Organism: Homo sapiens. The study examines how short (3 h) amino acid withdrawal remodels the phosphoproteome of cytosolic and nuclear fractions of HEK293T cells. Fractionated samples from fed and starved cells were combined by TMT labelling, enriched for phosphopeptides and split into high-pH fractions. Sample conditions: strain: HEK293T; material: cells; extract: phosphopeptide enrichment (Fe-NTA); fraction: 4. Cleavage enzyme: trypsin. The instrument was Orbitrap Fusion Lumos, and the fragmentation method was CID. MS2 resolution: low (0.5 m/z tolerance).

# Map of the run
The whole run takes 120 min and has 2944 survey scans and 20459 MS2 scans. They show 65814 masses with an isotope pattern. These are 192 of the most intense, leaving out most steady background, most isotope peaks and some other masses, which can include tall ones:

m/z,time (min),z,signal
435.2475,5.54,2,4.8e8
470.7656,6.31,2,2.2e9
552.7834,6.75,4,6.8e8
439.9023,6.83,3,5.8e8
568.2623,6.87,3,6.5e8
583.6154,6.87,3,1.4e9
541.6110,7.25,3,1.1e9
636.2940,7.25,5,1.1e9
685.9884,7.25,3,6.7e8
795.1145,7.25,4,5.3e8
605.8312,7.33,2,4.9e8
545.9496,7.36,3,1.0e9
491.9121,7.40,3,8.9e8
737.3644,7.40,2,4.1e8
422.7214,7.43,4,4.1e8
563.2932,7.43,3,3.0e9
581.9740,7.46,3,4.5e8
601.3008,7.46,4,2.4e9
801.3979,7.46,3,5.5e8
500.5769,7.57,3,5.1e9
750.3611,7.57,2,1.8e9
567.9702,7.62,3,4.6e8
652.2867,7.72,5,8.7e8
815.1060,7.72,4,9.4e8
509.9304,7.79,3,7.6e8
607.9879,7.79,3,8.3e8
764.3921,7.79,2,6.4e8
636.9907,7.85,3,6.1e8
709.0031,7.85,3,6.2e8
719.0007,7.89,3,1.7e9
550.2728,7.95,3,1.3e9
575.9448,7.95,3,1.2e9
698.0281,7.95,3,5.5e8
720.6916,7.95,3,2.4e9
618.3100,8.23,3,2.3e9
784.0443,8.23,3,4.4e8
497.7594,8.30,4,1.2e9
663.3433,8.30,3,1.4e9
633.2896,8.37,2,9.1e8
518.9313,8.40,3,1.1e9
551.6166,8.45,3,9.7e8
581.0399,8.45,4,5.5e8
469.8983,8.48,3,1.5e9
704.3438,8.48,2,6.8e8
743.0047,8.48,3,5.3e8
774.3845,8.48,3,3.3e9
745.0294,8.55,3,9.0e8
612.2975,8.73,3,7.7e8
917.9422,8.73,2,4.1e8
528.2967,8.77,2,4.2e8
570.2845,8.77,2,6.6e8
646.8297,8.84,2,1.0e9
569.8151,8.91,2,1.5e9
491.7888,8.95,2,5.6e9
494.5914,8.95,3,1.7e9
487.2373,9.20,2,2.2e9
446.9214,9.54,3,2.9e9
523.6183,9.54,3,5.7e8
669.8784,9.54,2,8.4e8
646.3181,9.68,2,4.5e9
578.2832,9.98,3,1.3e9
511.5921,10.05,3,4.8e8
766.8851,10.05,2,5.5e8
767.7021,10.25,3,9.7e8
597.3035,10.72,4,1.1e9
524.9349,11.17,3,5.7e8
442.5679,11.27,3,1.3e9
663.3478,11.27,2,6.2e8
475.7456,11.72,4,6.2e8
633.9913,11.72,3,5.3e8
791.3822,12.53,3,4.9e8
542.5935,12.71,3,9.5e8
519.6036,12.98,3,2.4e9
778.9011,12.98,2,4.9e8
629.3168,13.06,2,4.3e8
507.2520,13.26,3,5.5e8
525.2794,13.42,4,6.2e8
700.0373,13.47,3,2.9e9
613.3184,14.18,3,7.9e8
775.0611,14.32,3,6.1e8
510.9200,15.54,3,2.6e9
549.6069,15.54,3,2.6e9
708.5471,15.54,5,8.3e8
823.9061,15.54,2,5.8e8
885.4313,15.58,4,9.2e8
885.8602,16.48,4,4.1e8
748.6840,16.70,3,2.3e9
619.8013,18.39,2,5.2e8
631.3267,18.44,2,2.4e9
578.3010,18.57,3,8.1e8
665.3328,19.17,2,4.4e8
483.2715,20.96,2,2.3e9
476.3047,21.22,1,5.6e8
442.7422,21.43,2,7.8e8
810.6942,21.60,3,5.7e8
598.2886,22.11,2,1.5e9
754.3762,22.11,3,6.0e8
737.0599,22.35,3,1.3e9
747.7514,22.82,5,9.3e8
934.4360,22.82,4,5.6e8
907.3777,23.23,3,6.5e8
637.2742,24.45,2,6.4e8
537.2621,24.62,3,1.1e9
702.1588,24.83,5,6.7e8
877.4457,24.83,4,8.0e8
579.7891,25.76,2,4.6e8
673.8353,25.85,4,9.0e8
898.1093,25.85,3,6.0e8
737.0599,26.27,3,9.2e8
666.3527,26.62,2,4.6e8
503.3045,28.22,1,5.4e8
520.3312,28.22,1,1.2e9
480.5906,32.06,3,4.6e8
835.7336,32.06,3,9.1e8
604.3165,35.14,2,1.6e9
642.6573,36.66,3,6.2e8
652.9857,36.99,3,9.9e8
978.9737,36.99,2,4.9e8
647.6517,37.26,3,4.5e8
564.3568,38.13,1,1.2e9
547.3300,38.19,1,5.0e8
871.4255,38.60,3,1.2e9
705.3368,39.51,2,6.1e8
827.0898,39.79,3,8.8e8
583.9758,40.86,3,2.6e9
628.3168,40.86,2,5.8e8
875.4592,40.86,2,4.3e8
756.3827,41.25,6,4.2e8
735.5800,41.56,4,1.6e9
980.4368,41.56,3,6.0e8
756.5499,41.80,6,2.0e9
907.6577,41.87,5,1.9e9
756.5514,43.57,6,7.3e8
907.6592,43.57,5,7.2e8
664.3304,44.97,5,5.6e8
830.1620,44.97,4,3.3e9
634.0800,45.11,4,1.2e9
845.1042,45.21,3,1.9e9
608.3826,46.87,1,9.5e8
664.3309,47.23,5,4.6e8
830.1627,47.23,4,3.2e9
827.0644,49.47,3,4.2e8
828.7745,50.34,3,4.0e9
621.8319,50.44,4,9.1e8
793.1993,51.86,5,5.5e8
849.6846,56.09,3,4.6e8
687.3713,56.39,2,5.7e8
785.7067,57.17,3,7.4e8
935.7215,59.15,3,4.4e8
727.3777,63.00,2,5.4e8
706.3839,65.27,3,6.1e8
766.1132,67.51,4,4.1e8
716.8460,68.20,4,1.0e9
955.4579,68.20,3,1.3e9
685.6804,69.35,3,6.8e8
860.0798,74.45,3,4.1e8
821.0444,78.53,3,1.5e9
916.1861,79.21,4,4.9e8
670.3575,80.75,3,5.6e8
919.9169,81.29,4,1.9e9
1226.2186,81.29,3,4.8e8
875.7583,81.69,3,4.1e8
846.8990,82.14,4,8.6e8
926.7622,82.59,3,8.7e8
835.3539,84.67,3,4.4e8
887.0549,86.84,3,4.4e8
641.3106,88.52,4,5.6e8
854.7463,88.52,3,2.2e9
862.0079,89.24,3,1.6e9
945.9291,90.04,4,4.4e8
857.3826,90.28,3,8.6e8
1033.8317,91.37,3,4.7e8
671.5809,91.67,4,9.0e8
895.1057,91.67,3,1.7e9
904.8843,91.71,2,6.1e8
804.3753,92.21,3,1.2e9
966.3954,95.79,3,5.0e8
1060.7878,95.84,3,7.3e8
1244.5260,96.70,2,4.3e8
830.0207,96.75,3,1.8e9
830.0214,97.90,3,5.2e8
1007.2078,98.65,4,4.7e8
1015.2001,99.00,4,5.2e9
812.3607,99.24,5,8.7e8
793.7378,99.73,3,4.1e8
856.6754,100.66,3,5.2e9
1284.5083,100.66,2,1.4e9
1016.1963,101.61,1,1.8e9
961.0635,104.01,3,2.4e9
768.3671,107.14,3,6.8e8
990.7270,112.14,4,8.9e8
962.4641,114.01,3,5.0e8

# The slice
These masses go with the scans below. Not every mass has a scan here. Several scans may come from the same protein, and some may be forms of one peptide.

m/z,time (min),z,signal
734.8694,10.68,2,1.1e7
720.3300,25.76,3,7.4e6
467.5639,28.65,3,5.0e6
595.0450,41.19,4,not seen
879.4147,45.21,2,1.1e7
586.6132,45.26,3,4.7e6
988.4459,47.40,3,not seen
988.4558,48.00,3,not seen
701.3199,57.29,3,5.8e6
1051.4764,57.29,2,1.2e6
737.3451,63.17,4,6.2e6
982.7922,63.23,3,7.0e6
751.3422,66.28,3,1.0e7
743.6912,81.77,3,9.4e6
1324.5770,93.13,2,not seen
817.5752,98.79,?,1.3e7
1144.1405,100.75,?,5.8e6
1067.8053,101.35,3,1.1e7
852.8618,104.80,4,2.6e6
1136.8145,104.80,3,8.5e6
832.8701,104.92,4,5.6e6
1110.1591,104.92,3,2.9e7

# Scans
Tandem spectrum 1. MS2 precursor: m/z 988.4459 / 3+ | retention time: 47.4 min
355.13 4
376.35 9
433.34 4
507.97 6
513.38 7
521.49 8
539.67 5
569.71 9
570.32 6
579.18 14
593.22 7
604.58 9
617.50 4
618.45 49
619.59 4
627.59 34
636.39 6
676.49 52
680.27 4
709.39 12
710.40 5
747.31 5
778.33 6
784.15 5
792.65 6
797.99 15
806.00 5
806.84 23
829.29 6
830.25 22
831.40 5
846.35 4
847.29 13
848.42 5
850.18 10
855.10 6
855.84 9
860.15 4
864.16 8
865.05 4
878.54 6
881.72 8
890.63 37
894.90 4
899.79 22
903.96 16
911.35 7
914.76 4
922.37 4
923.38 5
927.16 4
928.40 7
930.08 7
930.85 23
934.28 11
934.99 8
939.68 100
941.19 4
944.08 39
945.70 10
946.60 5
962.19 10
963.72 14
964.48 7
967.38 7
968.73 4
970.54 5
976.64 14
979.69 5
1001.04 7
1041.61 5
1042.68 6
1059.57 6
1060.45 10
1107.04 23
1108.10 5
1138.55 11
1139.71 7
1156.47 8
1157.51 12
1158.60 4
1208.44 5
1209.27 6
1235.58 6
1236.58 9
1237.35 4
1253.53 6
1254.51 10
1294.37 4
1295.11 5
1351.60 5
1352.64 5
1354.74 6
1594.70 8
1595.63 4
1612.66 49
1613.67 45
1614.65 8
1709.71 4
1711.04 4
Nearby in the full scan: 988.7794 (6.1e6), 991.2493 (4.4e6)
Top hit: not identified

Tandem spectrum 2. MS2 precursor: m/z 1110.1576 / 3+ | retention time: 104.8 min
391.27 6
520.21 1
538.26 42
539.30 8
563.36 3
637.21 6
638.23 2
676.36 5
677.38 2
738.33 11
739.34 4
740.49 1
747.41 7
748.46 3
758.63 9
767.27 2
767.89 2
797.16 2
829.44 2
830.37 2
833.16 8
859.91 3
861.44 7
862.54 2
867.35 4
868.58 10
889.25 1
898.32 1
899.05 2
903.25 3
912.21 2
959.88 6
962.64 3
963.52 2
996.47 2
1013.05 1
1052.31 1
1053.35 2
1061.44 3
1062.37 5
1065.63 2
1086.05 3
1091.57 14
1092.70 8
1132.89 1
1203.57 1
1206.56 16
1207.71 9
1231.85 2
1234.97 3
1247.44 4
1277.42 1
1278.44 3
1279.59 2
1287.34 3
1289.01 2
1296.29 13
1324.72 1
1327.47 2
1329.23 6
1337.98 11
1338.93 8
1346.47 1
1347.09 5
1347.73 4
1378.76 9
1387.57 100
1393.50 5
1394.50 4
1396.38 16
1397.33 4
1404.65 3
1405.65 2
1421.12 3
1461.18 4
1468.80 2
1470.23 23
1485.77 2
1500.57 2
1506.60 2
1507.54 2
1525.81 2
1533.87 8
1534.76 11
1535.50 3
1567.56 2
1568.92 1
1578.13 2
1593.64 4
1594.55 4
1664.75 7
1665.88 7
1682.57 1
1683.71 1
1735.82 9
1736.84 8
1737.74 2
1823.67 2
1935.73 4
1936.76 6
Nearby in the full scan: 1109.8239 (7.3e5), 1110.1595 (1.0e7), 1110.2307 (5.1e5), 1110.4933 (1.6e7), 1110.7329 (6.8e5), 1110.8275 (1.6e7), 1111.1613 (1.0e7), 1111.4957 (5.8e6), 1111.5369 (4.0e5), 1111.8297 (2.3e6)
Top hit: (tmt)-YGLLANTEDPTEMASLDS(ph)DEETVFESR (very high, 98%)
From: Protein FAM174C (FAM174C, Q9BVV8)
Matched peaks: y3+ 391.27; y4+ 538.26; y4+ M+1 539.30; b3+ 563.36; y5+ 637.21; y5+ M+1 638.23; b4+ 676.36; b4+ M+1 677.38; y6+ 738.33; y6+ M+1 739.34; b5+ 747.41; b6+ 861.44; b6+ M+1 862.54; y7+ 867.35; b14++ 868.58; b7+ 962.64; b7+ M+1 963.52; y18++ 1062.37; b8+ 1091.57; b8+ M+1 1092.70; b9+ 1206.56; b9+ M+1 1207.71; y21++ 1234.97; y10+ 1278.44; y10+ M+1 1279.59; b21++ 1296.29; b22-H2O++ or b22-NH3++ 1337.98; b23-H2O++ or b11-NH3+ 1387.57; y11+ 1393.50; y11+ M+1 1394.50; b23++ 1396.38; b11+ 1404.65; b11+ M+1 1405.65; b12+ 1533.87; y13+ 1593.64; y13+ M+1 1594.55; b13+ 1664.75; b13+ M+1 1665.88; b14+ 1735.82; b14+ M+1 1736.84

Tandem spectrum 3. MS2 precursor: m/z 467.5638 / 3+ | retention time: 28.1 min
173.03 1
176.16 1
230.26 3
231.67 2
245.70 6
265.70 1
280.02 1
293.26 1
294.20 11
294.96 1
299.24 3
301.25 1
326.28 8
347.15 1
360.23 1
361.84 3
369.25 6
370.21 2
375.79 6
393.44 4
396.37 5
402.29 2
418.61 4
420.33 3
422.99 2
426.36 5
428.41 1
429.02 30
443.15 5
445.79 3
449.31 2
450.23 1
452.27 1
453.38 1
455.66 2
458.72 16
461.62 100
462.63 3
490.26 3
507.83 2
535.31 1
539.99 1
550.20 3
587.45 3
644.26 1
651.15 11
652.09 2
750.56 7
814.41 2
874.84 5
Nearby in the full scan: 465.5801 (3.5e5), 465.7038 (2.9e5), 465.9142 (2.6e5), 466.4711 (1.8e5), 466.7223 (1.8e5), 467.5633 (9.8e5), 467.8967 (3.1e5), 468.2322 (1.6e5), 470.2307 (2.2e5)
Top hit: (tmt)-YPPYTT(ph)PPR (very high, 98%)
From: Kinesin-like protein KIF1C (KIF1C, O43896)
Matched peaks: b3++ 294.20; y5++ 326.28; y3+ 369.25; y3+ M+1 370.21; b4++ 375.79; b1+ 393.44; b5++ 426.36; precursor-H2O+++ 461.62; b2+ 490.26; y4+ 550.20; b3+ 587.45; y5+ 651.15; y5+ M+1 652.09; b4+ 750.56

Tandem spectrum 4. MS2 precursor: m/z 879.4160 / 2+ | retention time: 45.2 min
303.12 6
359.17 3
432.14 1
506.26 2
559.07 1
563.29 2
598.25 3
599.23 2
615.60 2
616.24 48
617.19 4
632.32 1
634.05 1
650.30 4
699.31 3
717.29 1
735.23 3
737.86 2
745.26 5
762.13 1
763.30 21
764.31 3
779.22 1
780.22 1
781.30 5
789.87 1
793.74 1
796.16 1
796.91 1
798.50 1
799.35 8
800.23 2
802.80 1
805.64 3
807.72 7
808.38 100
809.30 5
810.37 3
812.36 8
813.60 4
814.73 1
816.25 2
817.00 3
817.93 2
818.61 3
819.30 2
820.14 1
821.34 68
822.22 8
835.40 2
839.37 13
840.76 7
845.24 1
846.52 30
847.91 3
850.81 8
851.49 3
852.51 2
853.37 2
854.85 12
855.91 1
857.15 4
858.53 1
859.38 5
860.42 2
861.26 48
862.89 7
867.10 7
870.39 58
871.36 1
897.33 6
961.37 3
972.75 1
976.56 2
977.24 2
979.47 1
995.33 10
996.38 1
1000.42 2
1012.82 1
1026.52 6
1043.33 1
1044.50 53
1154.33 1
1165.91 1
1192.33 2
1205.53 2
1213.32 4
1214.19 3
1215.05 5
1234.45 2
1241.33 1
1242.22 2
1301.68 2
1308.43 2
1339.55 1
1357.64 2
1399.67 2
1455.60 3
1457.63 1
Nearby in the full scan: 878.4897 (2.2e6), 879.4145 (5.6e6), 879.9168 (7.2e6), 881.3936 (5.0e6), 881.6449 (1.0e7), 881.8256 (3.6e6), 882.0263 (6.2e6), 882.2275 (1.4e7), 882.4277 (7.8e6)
Top hit: (tmt)-EFGSLPTT(ph)PSEQR (high, 95%)
From: Syntaxin-7 (STX7, O15400)
Matched peaks: y2+ 303.12; b1+ 359.17; b2+ 506.26; y5+ 616.24; y5+ M+1 617.19; b4+ 650.30; y6-H3PO4+ 699.31; a5+ 735.23; b5-H2O+ 745.26; b5+ 763.30; b5+ M+1 764.31; precursor-H2O++ 870.39; y8-H3PO4+ 897.33; b7+ 961.37; y8+ 995.33; y8+ M+1 996.38; b8-H3PO4+ 1044.50; y12-H3PO4+ 1301.68; b11-H3PO4+ 1357.64; b11+ 1455.60

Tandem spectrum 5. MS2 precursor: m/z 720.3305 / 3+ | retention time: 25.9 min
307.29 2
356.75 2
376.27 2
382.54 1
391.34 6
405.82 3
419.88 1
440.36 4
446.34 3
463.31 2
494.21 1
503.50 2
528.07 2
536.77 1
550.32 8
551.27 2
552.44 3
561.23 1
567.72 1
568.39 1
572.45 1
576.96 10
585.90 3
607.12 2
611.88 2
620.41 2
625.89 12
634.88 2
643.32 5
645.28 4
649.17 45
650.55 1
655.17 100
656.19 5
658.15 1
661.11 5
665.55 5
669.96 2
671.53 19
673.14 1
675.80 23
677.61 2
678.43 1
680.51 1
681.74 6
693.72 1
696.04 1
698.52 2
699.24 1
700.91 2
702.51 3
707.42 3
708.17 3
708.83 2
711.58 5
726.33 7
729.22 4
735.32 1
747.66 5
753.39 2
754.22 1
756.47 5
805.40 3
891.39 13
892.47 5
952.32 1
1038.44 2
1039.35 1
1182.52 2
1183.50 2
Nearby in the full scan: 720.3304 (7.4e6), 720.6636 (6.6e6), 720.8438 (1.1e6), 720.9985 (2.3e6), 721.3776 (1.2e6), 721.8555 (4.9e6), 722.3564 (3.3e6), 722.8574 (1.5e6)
Top hit: (tmt)-AS(ph)SRVS(ph)GSFPEDSSK(tmt) (low, 50%); or (tmt)-ASS(ph)RVS(ph)GSFPEDSSK(tmt) (low, 40%)
From: Syntaxin-7 (STX7, O15400)
Matched peaks (top candidate): b5++ 405.82; y2+ 463.31; y3+ 550.32; y3+ M+1 551.27; b9-H3PO4++ 585.90; b9-H2O++ 625.89; y4+ 665.55; b4+ 711.58; b12-H3PO4++ 756.47; b12++ 805.40; y6+ 891.39; y9+ 1182.52

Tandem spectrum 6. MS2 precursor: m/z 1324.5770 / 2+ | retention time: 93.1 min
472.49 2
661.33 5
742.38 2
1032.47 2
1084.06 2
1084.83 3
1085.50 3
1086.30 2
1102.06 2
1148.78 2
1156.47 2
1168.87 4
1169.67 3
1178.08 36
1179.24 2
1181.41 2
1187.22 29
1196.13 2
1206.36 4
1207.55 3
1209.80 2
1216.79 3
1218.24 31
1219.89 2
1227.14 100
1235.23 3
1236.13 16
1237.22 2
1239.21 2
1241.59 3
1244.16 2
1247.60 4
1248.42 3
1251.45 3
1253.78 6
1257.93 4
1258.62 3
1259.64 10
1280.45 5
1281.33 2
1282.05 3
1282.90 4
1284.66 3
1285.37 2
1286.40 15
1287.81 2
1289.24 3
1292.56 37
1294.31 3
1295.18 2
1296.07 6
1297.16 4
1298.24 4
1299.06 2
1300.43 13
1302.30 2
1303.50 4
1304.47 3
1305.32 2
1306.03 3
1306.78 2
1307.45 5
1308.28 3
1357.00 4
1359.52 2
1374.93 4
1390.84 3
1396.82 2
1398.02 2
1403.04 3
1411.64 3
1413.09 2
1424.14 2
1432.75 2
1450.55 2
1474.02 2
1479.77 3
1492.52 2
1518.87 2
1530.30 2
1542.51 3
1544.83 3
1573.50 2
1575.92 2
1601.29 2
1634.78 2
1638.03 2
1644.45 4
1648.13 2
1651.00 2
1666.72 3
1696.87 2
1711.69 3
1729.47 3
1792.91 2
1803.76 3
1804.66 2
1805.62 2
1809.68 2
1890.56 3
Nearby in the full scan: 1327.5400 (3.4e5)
Top hit: not identified

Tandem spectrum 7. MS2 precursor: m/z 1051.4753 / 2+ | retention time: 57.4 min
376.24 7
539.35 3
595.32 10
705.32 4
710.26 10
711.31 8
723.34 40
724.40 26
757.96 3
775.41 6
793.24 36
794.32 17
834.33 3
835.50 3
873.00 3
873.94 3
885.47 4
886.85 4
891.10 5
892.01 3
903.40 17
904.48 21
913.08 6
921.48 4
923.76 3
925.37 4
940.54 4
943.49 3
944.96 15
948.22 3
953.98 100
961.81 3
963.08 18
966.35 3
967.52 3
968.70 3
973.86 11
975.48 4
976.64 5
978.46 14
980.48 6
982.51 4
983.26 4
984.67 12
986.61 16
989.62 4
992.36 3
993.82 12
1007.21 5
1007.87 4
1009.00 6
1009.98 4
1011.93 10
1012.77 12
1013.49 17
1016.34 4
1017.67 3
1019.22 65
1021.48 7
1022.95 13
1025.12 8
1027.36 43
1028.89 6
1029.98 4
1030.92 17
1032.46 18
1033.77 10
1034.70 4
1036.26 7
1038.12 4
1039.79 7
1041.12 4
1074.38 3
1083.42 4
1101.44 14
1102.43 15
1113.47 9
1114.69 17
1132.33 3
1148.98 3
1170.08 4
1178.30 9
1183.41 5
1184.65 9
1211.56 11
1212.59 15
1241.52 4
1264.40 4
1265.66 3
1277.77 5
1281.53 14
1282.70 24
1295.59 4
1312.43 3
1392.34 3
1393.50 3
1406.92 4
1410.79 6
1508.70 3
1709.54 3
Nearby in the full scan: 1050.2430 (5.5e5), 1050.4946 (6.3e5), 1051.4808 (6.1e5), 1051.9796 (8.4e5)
Top hit: (tmt)-YSDDT(ph)PLPT(ph)PSYK(tmt) (high, 95%)
From: Pre-mRNA-splicing factor ATP-dependent RNA helicase PRP16 (DHX38, Q92620)
Matched peaks: y1+ 376.24; y2+ 539.35; b3+ 595.32; b4+ 710.26; y4+ 723.34; b5-H3PO4+ 793.24; b5-H3PO4+ M+1 794.32; y6-H3PO4+ 903.40; y5+ 904.48; b7-H2O+ 1083.42; b7+ 1101.44; y8-H3PO4+ 1113.47; y7+ 1114.69; y8+ 1211.56; b9-H3PO4+ 1281.53

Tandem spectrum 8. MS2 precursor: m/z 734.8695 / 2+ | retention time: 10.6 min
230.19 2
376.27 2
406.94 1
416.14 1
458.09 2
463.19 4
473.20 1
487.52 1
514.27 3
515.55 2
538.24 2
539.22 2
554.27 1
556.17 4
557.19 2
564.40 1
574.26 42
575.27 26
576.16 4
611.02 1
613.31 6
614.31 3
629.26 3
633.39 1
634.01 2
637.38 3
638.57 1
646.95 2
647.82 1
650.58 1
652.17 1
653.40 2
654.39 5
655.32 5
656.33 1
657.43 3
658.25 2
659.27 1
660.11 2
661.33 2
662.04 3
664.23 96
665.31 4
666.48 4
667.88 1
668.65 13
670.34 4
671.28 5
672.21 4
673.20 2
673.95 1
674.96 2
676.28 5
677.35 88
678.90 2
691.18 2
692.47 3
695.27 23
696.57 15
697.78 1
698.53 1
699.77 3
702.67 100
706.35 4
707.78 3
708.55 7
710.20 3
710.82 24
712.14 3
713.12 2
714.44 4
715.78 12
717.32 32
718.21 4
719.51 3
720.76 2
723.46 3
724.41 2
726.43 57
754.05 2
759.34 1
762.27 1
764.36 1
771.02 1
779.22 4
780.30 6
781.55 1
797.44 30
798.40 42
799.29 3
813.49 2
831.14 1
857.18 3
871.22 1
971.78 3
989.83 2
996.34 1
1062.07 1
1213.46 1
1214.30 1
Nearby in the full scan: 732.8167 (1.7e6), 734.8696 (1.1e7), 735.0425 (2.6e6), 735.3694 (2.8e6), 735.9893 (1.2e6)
Top hit: (tmt)-ANVVTT(ph)PSTNR (low, 50%); or (tmt)-ANVVTTPS(ph)TNR (very low, 30%); or (tmt)-ANVVTTPST(ph)NR (very low, 5%)
From: Isoform 6 of Ankyrin repeat and KH domain-containing protein 1 (ANKHD1, Q8IWZ3-6) (or a close relative)
Matched peaks (top candidate): b3+ 514.27; y5-H2O+ 556.17; y5+ 574.26; b4+ 613.31; b4+ M+1 614.31; y6-H3PO4+ 657.43; y6-H3PO4+ M+1 658.25; b5-H2O+ 696.57; b5+ 714.44; b6-H3PO4+ 797.44

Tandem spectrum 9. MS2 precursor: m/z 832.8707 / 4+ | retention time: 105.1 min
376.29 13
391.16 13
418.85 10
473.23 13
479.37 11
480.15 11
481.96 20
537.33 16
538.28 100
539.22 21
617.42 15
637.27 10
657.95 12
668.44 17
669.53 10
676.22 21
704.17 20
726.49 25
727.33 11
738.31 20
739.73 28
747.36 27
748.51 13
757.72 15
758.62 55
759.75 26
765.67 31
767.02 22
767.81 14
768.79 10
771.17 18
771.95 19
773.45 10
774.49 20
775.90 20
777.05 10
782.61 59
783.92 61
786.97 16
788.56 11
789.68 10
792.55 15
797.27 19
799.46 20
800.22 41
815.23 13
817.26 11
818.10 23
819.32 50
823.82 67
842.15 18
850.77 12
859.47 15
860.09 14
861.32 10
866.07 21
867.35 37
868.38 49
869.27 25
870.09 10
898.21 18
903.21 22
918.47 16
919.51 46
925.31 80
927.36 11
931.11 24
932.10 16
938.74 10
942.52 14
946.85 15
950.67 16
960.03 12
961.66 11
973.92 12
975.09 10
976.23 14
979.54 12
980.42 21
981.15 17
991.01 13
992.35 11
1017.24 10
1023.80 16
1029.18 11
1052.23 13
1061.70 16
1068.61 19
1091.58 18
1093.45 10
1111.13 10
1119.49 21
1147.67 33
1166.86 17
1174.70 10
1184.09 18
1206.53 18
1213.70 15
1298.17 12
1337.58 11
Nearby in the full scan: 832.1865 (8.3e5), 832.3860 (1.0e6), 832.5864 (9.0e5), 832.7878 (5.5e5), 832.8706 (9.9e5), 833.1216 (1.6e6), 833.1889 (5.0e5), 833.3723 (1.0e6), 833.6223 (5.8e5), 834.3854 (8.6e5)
Top hit: (tmt)-YGLLANTEDPTEMAS(ph)LDSDEETVFESR (low, 45%); or (tmt)-YGLLANTEDPTEMASLDS(ph)DEETVFESR (low, 45%); or (tmt)-YGLLANTEDPT(ph)EMASLDSDEETVFESR (very low, 10%)
From: Protein FAM174C (FAM174C, Q9BVV8)
Matched peaks (top candidate): y3+ 391.16; y4+ 538.28; y4+ M+1 539.22; y5+ 637.27; b4+ 676.22; y6+ 738.31; b5+ 747.36; b5+ M+1 748.51; y14-H3PO4++ 783.92; y13++ 797.27; b13-H2O++ or y14-H2O++ 823.82; y7+ 867.35; b14++ 868.38; b8+ 1091.58; y19++ 1119.49; y20++ 1184.09; b9+ 1206.53

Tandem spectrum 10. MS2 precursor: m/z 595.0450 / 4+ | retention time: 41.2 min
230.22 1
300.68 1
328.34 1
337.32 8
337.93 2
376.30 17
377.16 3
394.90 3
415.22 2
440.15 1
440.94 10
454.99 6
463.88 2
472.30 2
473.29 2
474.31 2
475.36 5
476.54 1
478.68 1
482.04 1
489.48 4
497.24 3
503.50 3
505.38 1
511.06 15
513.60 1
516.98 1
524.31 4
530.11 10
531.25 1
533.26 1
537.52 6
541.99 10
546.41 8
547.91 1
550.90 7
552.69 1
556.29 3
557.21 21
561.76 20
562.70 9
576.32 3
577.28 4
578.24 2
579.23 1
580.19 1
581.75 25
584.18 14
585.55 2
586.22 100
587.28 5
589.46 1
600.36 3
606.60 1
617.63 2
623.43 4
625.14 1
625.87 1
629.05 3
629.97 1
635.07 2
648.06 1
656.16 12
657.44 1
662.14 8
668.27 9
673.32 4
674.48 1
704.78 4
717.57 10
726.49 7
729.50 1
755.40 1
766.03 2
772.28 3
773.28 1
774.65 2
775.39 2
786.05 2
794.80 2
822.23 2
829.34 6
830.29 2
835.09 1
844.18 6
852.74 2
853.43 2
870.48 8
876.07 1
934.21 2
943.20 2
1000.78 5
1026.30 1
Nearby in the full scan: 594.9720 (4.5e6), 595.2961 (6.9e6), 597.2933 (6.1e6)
Top hit: (tmt)-ELQGDGPPSS(ph)PTNDPTVK(tmt) (moderate, 80%); or (tmt)-ELQGDGPPS(ph)SPTNDPTVK(tmt) (very low, 15%)
From: Chromodomain-helicase-DNA-binding protein 3 (CHD3, Q12873)
Matched peaks (top candidate): y1+ 376.30; y1+ M+1 377.16; b2+ 472.30; y2+ 475.36; y2+ M+1 476.54; y3+ 576.32; b3+ 600.36; y10-H3PO4++ 629.05; y4+ 673.32; y4+ M+1 674.48; y11-H2O++ 717.57; b5+ 772.28; b5+ M+1 773.28; b6+ 829.34; b6+ M+1 830.29

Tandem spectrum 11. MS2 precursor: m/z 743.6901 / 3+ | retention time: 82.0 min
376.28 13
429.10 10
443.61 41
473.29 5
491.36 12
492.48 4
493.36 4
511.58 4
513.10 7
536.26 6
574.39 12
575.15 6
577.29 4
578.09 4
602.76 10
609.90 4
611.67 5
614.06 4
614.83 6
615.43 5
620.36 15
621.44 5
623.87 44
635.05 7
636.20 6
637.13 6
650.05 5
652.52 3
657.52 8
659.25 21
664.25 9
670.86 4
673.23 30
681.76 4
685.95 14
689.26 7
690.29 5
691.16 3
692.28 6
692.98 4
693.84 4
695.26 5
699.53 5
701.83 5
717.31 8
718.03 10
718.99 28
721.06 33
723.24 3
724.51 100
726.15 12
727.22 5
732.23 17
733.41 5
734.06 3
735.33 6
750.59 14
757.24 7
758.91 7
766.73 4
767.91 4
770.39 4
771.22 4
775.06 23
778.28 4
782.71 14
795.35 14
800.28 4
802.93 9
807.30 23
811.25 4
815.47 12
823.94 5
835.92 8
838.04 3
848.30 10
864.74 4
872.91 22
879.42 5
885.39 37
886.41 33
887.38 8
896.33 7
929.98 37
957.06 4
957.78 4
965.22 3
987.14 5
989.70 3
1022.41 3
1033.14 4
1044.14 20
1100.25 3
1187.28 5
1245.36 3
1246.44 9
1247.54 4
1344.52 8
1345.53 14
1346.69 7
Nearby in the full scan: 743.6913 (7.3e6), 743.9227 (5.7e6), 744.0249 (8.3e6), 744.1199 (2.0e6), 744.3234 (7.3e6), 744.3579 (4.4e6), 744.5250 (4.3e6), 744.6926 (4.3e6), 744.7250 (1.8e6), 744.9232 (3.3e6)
Top hit: (tmt)-GLLS(ph)DSM(ox)TDVPVDTGVAAR (moderate, 75%); or (tmt)-GLLSDS(ph)M(ox)TDVPVDTGVAAR (very low, 5%); or (tmt)-GLLSDSM(ox)T(ph)DVPVDTGVAAR (very low, 5%)
From: Tumor protein D54 (TPD52L2, O43399)
Matched peaks (top candidate): y9++ 443.61; y5+ 473.29; y6+ or b9-H3PO4++ 574.39; b10++ 673.23; y7+ 689.26; y14++ 718.03; b11++ 721.06; y8-H2O+ 770.39; b5+ 795.35; y9+ 885.39; b9+ 1245.36; b10+ 1344.52

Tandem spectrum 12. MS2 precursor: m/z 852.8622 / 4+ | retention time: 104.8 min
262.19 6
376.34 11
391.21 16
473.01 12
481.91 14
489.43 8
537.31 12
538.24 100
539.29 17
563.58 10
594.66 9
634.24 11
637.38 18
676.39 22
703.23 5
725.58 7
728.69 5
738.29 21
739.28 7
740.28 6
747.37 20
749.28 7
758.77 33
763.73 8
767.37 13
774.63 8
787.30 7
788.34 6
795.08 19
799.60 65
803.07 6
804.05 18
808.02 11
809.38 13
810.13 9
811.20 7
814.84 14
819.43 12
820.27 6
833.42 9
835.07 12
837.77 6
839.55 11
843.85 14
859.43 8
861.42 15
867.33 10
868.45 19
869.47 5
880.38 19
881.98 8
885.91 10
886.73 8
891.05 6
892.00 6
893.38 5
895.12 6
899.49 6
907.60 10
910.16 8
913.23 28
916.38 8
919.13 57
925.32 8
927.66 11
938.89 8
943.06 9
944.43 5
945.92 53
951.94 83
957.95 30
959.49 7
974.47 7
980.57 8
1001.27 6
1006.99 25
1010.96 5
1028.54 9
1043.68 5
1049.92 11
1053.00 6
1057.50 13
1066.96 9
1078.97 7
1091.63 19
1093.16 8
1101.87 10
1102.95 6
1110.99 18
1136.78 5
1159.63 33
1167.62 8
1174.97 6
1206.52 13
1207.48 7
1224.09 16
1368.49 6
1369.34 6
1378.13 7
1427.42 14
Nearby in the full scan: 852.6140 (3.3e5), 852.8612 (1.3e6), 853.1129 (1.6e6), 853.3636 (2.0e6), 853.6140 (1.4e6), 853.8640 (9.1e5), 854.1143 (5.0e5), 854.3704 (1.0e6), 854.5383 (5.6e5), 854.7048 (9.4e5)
Against scan 2, the neutral mass is about 79.97 Da heavier. Shared peaks include scan 2's b8+, b9+, b14++, y3+, y4+, y5+, y6+ and y7+. Moved by the same mass, divided by the ion's charge: scan 2's y18++ to 1101.87.
Top hit: (tmt)-YGLLANTEDPTEMAS(ph)LDS(ph)DEETVFESR (high, 95%)
From: Protein FAM174C (FAM174C, Q9BVV8)
Matched peaks: y2+ 262.19; y3+ 391.21; y4+ 538.24; y4+ M+1 539.29; y5+ 637.38; b4+ 676.39; y6+ 738.29; y6+ M+1 739.28; b5+ 747.37; b14-H2O++ 859.43; b6+ 861.42; y7+ 867.33; b14++ 868.45; b15-H2O++ 943.06; b7-H2O+ 944.43; b15++ 951.94; b16-H3PO4++ 959.49; y18-H3PO4++ 1053.00; b8+ 1091.63; y18++ 1101.87; y19++ 1159.63; y20-H3PO4++ 1174.97; b9+ 1206.52; b9+ M+1 1207.48; y20++ 1224.09

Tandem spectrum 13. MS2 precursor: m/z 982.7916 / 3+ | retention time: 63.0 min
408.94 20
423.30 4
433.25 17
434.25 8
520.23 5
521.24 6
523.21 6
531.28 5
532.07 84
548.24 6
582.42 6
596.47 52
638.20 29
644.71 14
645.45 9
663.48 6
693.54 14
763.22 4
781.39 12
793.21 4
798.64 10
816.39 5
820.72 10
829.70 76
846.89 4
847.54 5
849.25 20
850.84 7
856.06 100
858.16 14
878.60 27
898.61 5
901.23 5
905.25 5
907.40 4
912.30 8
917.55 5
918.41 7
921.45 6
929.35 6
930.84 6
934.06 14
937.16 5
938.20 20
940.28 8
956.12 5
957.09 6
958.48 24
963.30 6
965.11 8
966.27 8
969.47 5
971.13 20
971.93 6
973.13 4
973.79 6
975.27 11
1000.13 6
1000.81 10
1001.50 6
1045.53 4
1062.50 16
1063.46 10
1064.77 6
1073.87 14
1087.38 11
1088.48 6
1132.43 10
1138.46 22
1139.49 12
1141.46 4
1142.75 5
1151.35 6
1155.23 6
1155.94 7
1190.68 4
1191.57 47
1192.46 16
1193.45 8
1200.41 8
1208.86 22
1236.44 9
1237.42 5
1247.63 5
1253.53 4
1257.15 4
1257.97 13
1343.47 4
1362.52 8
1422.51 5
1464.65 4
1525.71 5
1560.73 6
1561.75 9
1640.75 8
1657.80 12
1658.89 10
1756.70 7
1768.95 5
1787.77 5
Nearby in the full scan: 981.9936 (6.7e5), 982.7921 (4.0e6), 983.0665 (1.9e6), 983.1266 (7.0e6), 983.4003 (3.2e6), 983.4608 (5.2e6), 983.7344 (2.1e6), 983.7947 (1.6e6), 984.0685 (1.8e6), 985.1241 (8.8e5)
Top hit: (tmt)-K(tmt)NDMDEPPPLDYGS(ph)GEDDGK(tmt) (very high, 99%)
From: Chromodomain-helicase-DNA-binding protein 3 (CHD3, Q12873)
Matched peaks: b3++ 408.94; y2+ 433.25; y3-NH3+ 531.28; b5++ 532.07; y3+ 548.24; b6++ 596.47; b7++ 644.71; b8++ 693.54; y12++ 781.39; b10++ 798.64; b3+ 816.39; y13++ 829.70; b11-H2O++ 846.89; y6+ 849.25; b11++ 856.06; y14++ 878.60; y7-H3PO4+ 918.41; y15-H2O++ 934.06; b13++ 966.27; y16++ or b14-H3PO4++ 1000.81; b5-NH3+ 1045.53; b5+ 1062.50; b5+ M+1 1063.46; y9-H3PO4+ 1138.46; y9-H3PO4+ M+1 1139.49; b6+ 1191.57; b6+ M+1 1192.46; b17++ 1200.41; b18-H3PO4++ 1208.86; y9+ 1236.44; y9+ M+1 1237.42; y10-H3PO4+ 1253.53; b18++ 1257.97; y13-H3PO4+ 1560.73; y12+ 1561.75; y14-H3PO4+ 1657.80; y14-H3PO4+ M+1 1658.89

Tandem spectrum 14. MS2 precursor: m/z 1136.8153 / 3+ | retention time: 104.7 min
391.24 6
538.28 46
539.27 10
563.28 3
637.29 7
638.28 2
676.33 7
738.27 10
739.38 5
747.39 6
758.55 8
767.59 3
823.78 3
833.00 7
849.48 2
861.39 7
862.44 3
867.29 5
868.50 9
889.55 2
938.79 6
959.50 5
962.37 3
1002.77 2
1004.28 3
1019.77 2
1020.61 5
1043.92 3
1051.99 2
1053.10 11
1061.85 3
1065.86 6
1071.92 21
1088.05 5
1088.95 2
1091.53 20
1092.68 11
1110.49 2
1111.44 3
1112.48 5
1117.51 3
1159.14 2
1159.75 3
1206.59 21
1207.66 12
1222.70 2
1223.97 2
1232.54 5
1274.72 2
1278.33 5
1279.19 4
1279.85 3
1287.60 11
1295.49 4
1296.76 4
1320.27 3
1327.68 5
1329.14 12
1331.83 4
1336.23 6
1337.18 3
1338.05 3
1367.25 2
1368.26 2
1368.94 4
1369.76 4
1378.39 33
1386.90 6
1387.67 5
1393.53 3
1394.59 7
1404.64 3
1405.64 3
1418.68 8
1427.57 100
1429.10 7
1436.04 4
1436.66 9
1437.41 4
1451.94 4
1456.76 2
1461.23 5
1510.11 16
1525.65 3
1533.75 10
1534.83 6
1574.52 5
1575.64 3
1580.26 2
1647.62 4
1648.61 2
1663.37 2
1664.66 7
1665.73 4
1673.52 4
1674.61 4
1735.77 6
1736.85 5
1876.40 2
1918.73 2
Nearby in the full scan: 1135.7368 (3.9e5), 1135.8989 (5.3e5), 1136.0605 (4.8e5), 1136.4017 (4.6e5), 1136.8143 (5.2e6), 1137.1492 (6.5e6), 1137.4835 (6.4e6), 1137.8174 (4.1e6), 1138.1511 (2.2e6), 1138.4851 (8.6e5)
Same neutral mass as scan 12, at another charge and at about the same time. The peaks in common include scan 12's b9+, b14++, y3+, y4+, y5+, y6+, y7+ and y20++.
Top hit: (tmt)-YGLLANTEDPTEMAS(ph)LDS(ph)DEETVFESR (very high, 99%)
From: Protein FAM174C (FAM174C, Q9BVV8)
Matched peaks: y3+ 391.24; y4+ 538.28; y4+ M+1 539.27; b3+ 563.28; y5+ 637.29; y5+ M+1 638.28; b4+ 676.33; y6+ 738.27; y6+ M+1 739.38; b5+ 747.39; b6+ 861.39; b6+ M+1 862.44; y7+ 867.29; b14++ 868.50; b16-H3PO4++ 959.50; y16++ 1002.77; y18-H3PO4++ or y17++ 1053.10; b8+ 1091.53; b8+ M+1 1092.68; y19-H3PO4++ 1110.49; y9+ 1111.44; b9+ 1206.59; b9+ M+1 1207.66; y20++ 1223.97; y11-H3PO4+ 1295.49; y11+ 1393.53; b11+ 1404.64; b11+ M+1 1405.64; b23-H2O++ 1427.57; b23++ 1436.04; b24++ 1510.11; b12+ 1533.75; b12+ M+1 1534.83; b13+ 1664.66; b13+ M+1 1665.73; y13+ 1673.52; y13+ M+1 1674.61; b14+ 1735.77; b14+ M+1 1736.85

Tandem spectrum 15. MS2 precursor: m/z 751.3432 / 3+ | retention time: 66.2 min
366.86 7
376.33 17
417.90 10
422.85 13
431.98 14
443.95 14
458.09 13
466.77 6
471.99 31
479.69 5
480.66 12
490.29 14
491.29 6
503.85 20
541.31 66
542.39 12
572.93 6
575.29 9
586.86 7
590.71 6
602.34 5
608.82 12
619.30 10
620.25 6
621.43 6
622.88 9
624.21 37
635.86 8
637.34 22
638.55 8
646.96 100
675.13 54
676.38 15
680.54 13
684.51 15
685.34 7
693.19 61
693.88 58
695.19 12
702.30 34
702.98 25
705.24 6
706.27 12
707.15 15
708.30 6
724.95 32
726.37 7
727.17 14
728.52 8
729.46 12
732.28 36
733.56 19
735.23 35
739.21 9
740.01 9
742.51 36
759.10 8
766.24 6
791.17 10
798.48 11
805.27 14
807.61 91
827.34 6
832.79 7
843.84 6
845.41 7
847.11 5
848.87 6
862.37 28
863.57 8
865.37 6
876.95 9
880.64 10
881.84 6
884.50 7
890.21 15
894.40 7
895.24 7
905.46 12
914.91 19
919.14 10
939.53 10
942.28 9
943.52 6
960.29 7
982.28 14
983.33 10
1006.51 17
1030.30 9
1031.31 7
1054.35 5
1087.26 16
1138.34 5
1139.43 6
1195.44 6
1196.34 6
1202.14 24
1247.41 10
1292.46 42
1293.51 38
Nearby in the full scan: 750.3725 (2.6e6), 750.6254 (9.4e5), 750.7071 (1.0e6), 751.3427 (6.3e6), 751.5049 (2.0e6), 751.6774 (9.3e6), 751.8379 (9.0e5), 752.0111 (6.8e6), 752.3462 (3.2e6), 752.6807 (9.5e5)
Top hit: (tmt)-VET(ph)PSHPGGVSEEFWER (high, 85%); or (tmt)-VETPS(ph)HPGGVSEEFWER (very low, 15%)
From: Pre-mRNA-splicing factor ATP-dependent RNA helicase PRP16 (DHX38, Q92620)
Matched peaks (top candidate): b6-H3PO4++ 431.98; b2+ 458.09; b6++ or b7-H3PO4++ 480.66; y3+ 490.29; y8++ or b3-H3PO4+ 541.31; y4-H2O+ 619.30; b10++ 635.86; y4+ 637.34; y11++ 646.96; b12-H3PO4++ 695.19; y13++ 759.10; y5+ 766.24; y14++ 807.61; b14-H3PO4++ 832.79; y15-H3PO4++ 848.87; b6-H3PO4+ 862.37; b6-H3PO4+ M+1 863.57; b6+ 960.29; y7+ 982.28; y7+ M+1 983.33; y10+ 1195.44; y11+ 1292.46; y11+ M+1 1293.51

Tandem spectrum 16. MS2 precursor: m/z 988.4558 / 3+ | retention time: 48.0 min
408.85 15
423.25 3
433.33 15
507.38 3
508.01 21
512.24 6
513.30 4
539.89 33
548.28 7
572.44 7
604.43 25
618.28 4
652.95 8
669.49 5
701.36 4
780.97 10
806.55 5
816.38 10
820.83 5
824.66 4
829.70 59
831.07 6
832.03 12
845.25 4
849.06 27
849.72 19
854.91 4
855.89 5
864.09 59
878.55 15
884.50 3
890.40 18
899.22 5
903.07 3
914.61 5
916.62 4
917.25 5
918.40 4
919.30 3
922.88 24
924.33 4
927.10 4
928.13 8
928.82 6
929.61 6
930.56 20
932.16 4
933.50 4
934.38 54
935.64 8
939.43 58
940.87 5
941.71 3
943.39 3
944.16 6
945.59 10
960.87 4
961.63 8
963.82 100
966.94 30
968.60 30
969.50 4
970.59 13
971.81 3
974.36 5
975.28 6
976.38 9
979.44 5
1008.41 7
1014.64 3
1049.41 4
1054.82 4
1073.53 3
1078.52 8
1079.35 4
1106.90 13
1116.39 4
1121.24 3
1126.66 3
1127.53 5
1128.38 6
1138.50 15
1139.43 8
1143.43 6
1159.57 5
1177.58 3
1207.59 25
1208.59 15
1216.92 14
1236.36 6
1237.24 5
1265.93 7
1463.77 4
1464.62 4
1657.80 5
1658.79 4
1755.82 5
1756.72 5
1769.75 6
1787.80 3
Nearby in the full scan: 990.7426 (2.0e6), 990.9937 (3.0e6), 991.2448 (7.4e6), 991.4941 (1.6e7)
Top hit: (tmt)-K(tmt)NDM(ox)DEPPPLDYGS(ph)GEDDGK(tmt) isolated at M+1 (very high, 99%)
From: Chromodomain-helicase-DNA-binding protein 3 (CHD3, Q12873)
Matched peaks: b3++ 408.85; y2+ 433.33; b5++ 539.89; y3+ 548.28; b6++ 604.43; y13-H3PO4++ 780.97; b10++ 806.55; b3+ 816.38; y13++ or y14-H3PO4++ 829.70; y6+ 849.72; b11++ 864.09; y14++ 878.55; y15-H2O++ or y15-NH3++ 934.38; a4+ 935.64; b12++ or b4-H2O+ 945.59; b4+ 963.82; y8+ 1073.53; b5+ 1078.52; b5+ M+1 1079.35; y9-H3PO4+ 1138.50; b6+ 1207.59; b6+ M+1 1208.59; b18-H3PO4++ 1216.92; y12-H3PO4+ 1463.77; y14-H3PO4+ 1657.80; y14+ 1755.82; y14+ M+1 1756.72

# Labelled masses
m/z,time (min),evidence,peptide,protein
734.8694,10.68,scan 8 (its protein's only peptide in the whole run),(tmt)-ANVVTT(ph)PSTNR (site uncertain),ANKHD1 (or a close relative) (rests on one peptide)
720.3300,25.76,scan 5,(tmt)-AS(ph)SRVS(ph)GSFPEDSSK(tmt) (site uncertain),STX7
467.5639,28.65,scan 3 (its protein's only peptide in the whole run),(tmt)-YPPYTT(ph)PPR,KIF1C (rests on one peptide)
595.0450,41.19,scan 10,(tmt)-ELQGDGPPSS(ph)PTNDPTVK(tmt) (site uncertain),CHD3
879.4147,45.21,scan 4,(tmt)-EFGSLPTT(ph)PSEQR,STX7
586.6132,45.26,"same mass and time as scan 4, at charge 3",(tmt)-EFGSLPTT(ph)PSEQR,STX7
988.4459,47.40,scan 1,unknown,-
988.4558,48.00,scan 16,(tmt)-K(tmt)NDM(ox)DEPPPLDYGS(ph)GEDDGK(tmt) isolated at M+1,CHD3
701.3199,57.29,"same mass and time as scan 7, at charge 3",(tmt)-YSDDT(ph)PLPT(ph)PSYK(tmt),DHX38
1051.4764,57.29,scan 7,(tmt)-YSDDT(ph)PLPT(ph)PSYK(tmt),DHX38
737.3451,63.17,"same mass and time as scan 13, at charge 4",(tmt)-K(tmt)NDMDEPPPLDYGS(ph)GEDDGK(tmt),CHD3
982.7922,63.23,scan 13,(tmt)-K(tmt)NDMDEPPPLDYGS(ph)GEDDGK(tmt),CHD3
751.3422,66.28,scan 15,(tmt)-VET(ph)PSHPGGVSEEFWER (site uncertain),DHX38
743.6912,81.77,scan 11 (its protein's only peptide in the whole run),(tmt)-GLLS(ph)DSM(ox)TDVPVDTGVAAR (site uncertain),TPD52L2 (rests on one peptide)
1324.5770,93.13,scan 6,unknown,-
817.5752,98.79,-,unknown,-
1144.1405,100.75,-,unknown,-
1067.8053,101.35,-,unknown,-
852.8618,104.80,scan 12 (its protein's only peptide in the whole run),(tmt)-YGLLANTEDPTEMAS(ph)LDS(ph)DEETVFESR,FAM174C (rests on one peptide)
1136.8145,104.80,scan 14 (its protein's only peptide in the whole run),(tmt)-YGLLANTEDPTEMAS(ph)LDS(ph)DEETVFESR,FAM174C (rests on one peptide)
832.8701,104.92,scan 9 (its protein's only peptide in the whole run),(tmt)-YGLLANTEDPTEMAS(ph)LDSDEETVFESR (site uncertain),FAM174C (rests on one peptide)
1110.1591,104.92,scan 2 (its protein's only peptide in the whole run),(tmt)-YGLLANTEDPTEMASLDS(ph)DEETVFESR,FAM174C (rests on one peptide)

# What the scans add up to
- Scans 4 and 5: 2 peptides of Syntaxin-7 (STX7, O15400). These scans cover residues 72-84 and 124-138 of its 261 residues.
- Scans 7 and 15: 2 peptides of Pre-mRNA-splicing factor ATP-dependent RNA helicase PRP16 (DHX38, Q92620). These scans cover residues 115-131 and 261-273 of its 1227 residues.
- Scans 10, 13 and 16: 2 peptides of Chromodomain-helicase-DNA-binding protein 3 (CHD3, Q12873). These scans cover residues 584-603 and 704-721 of its 2000 residues.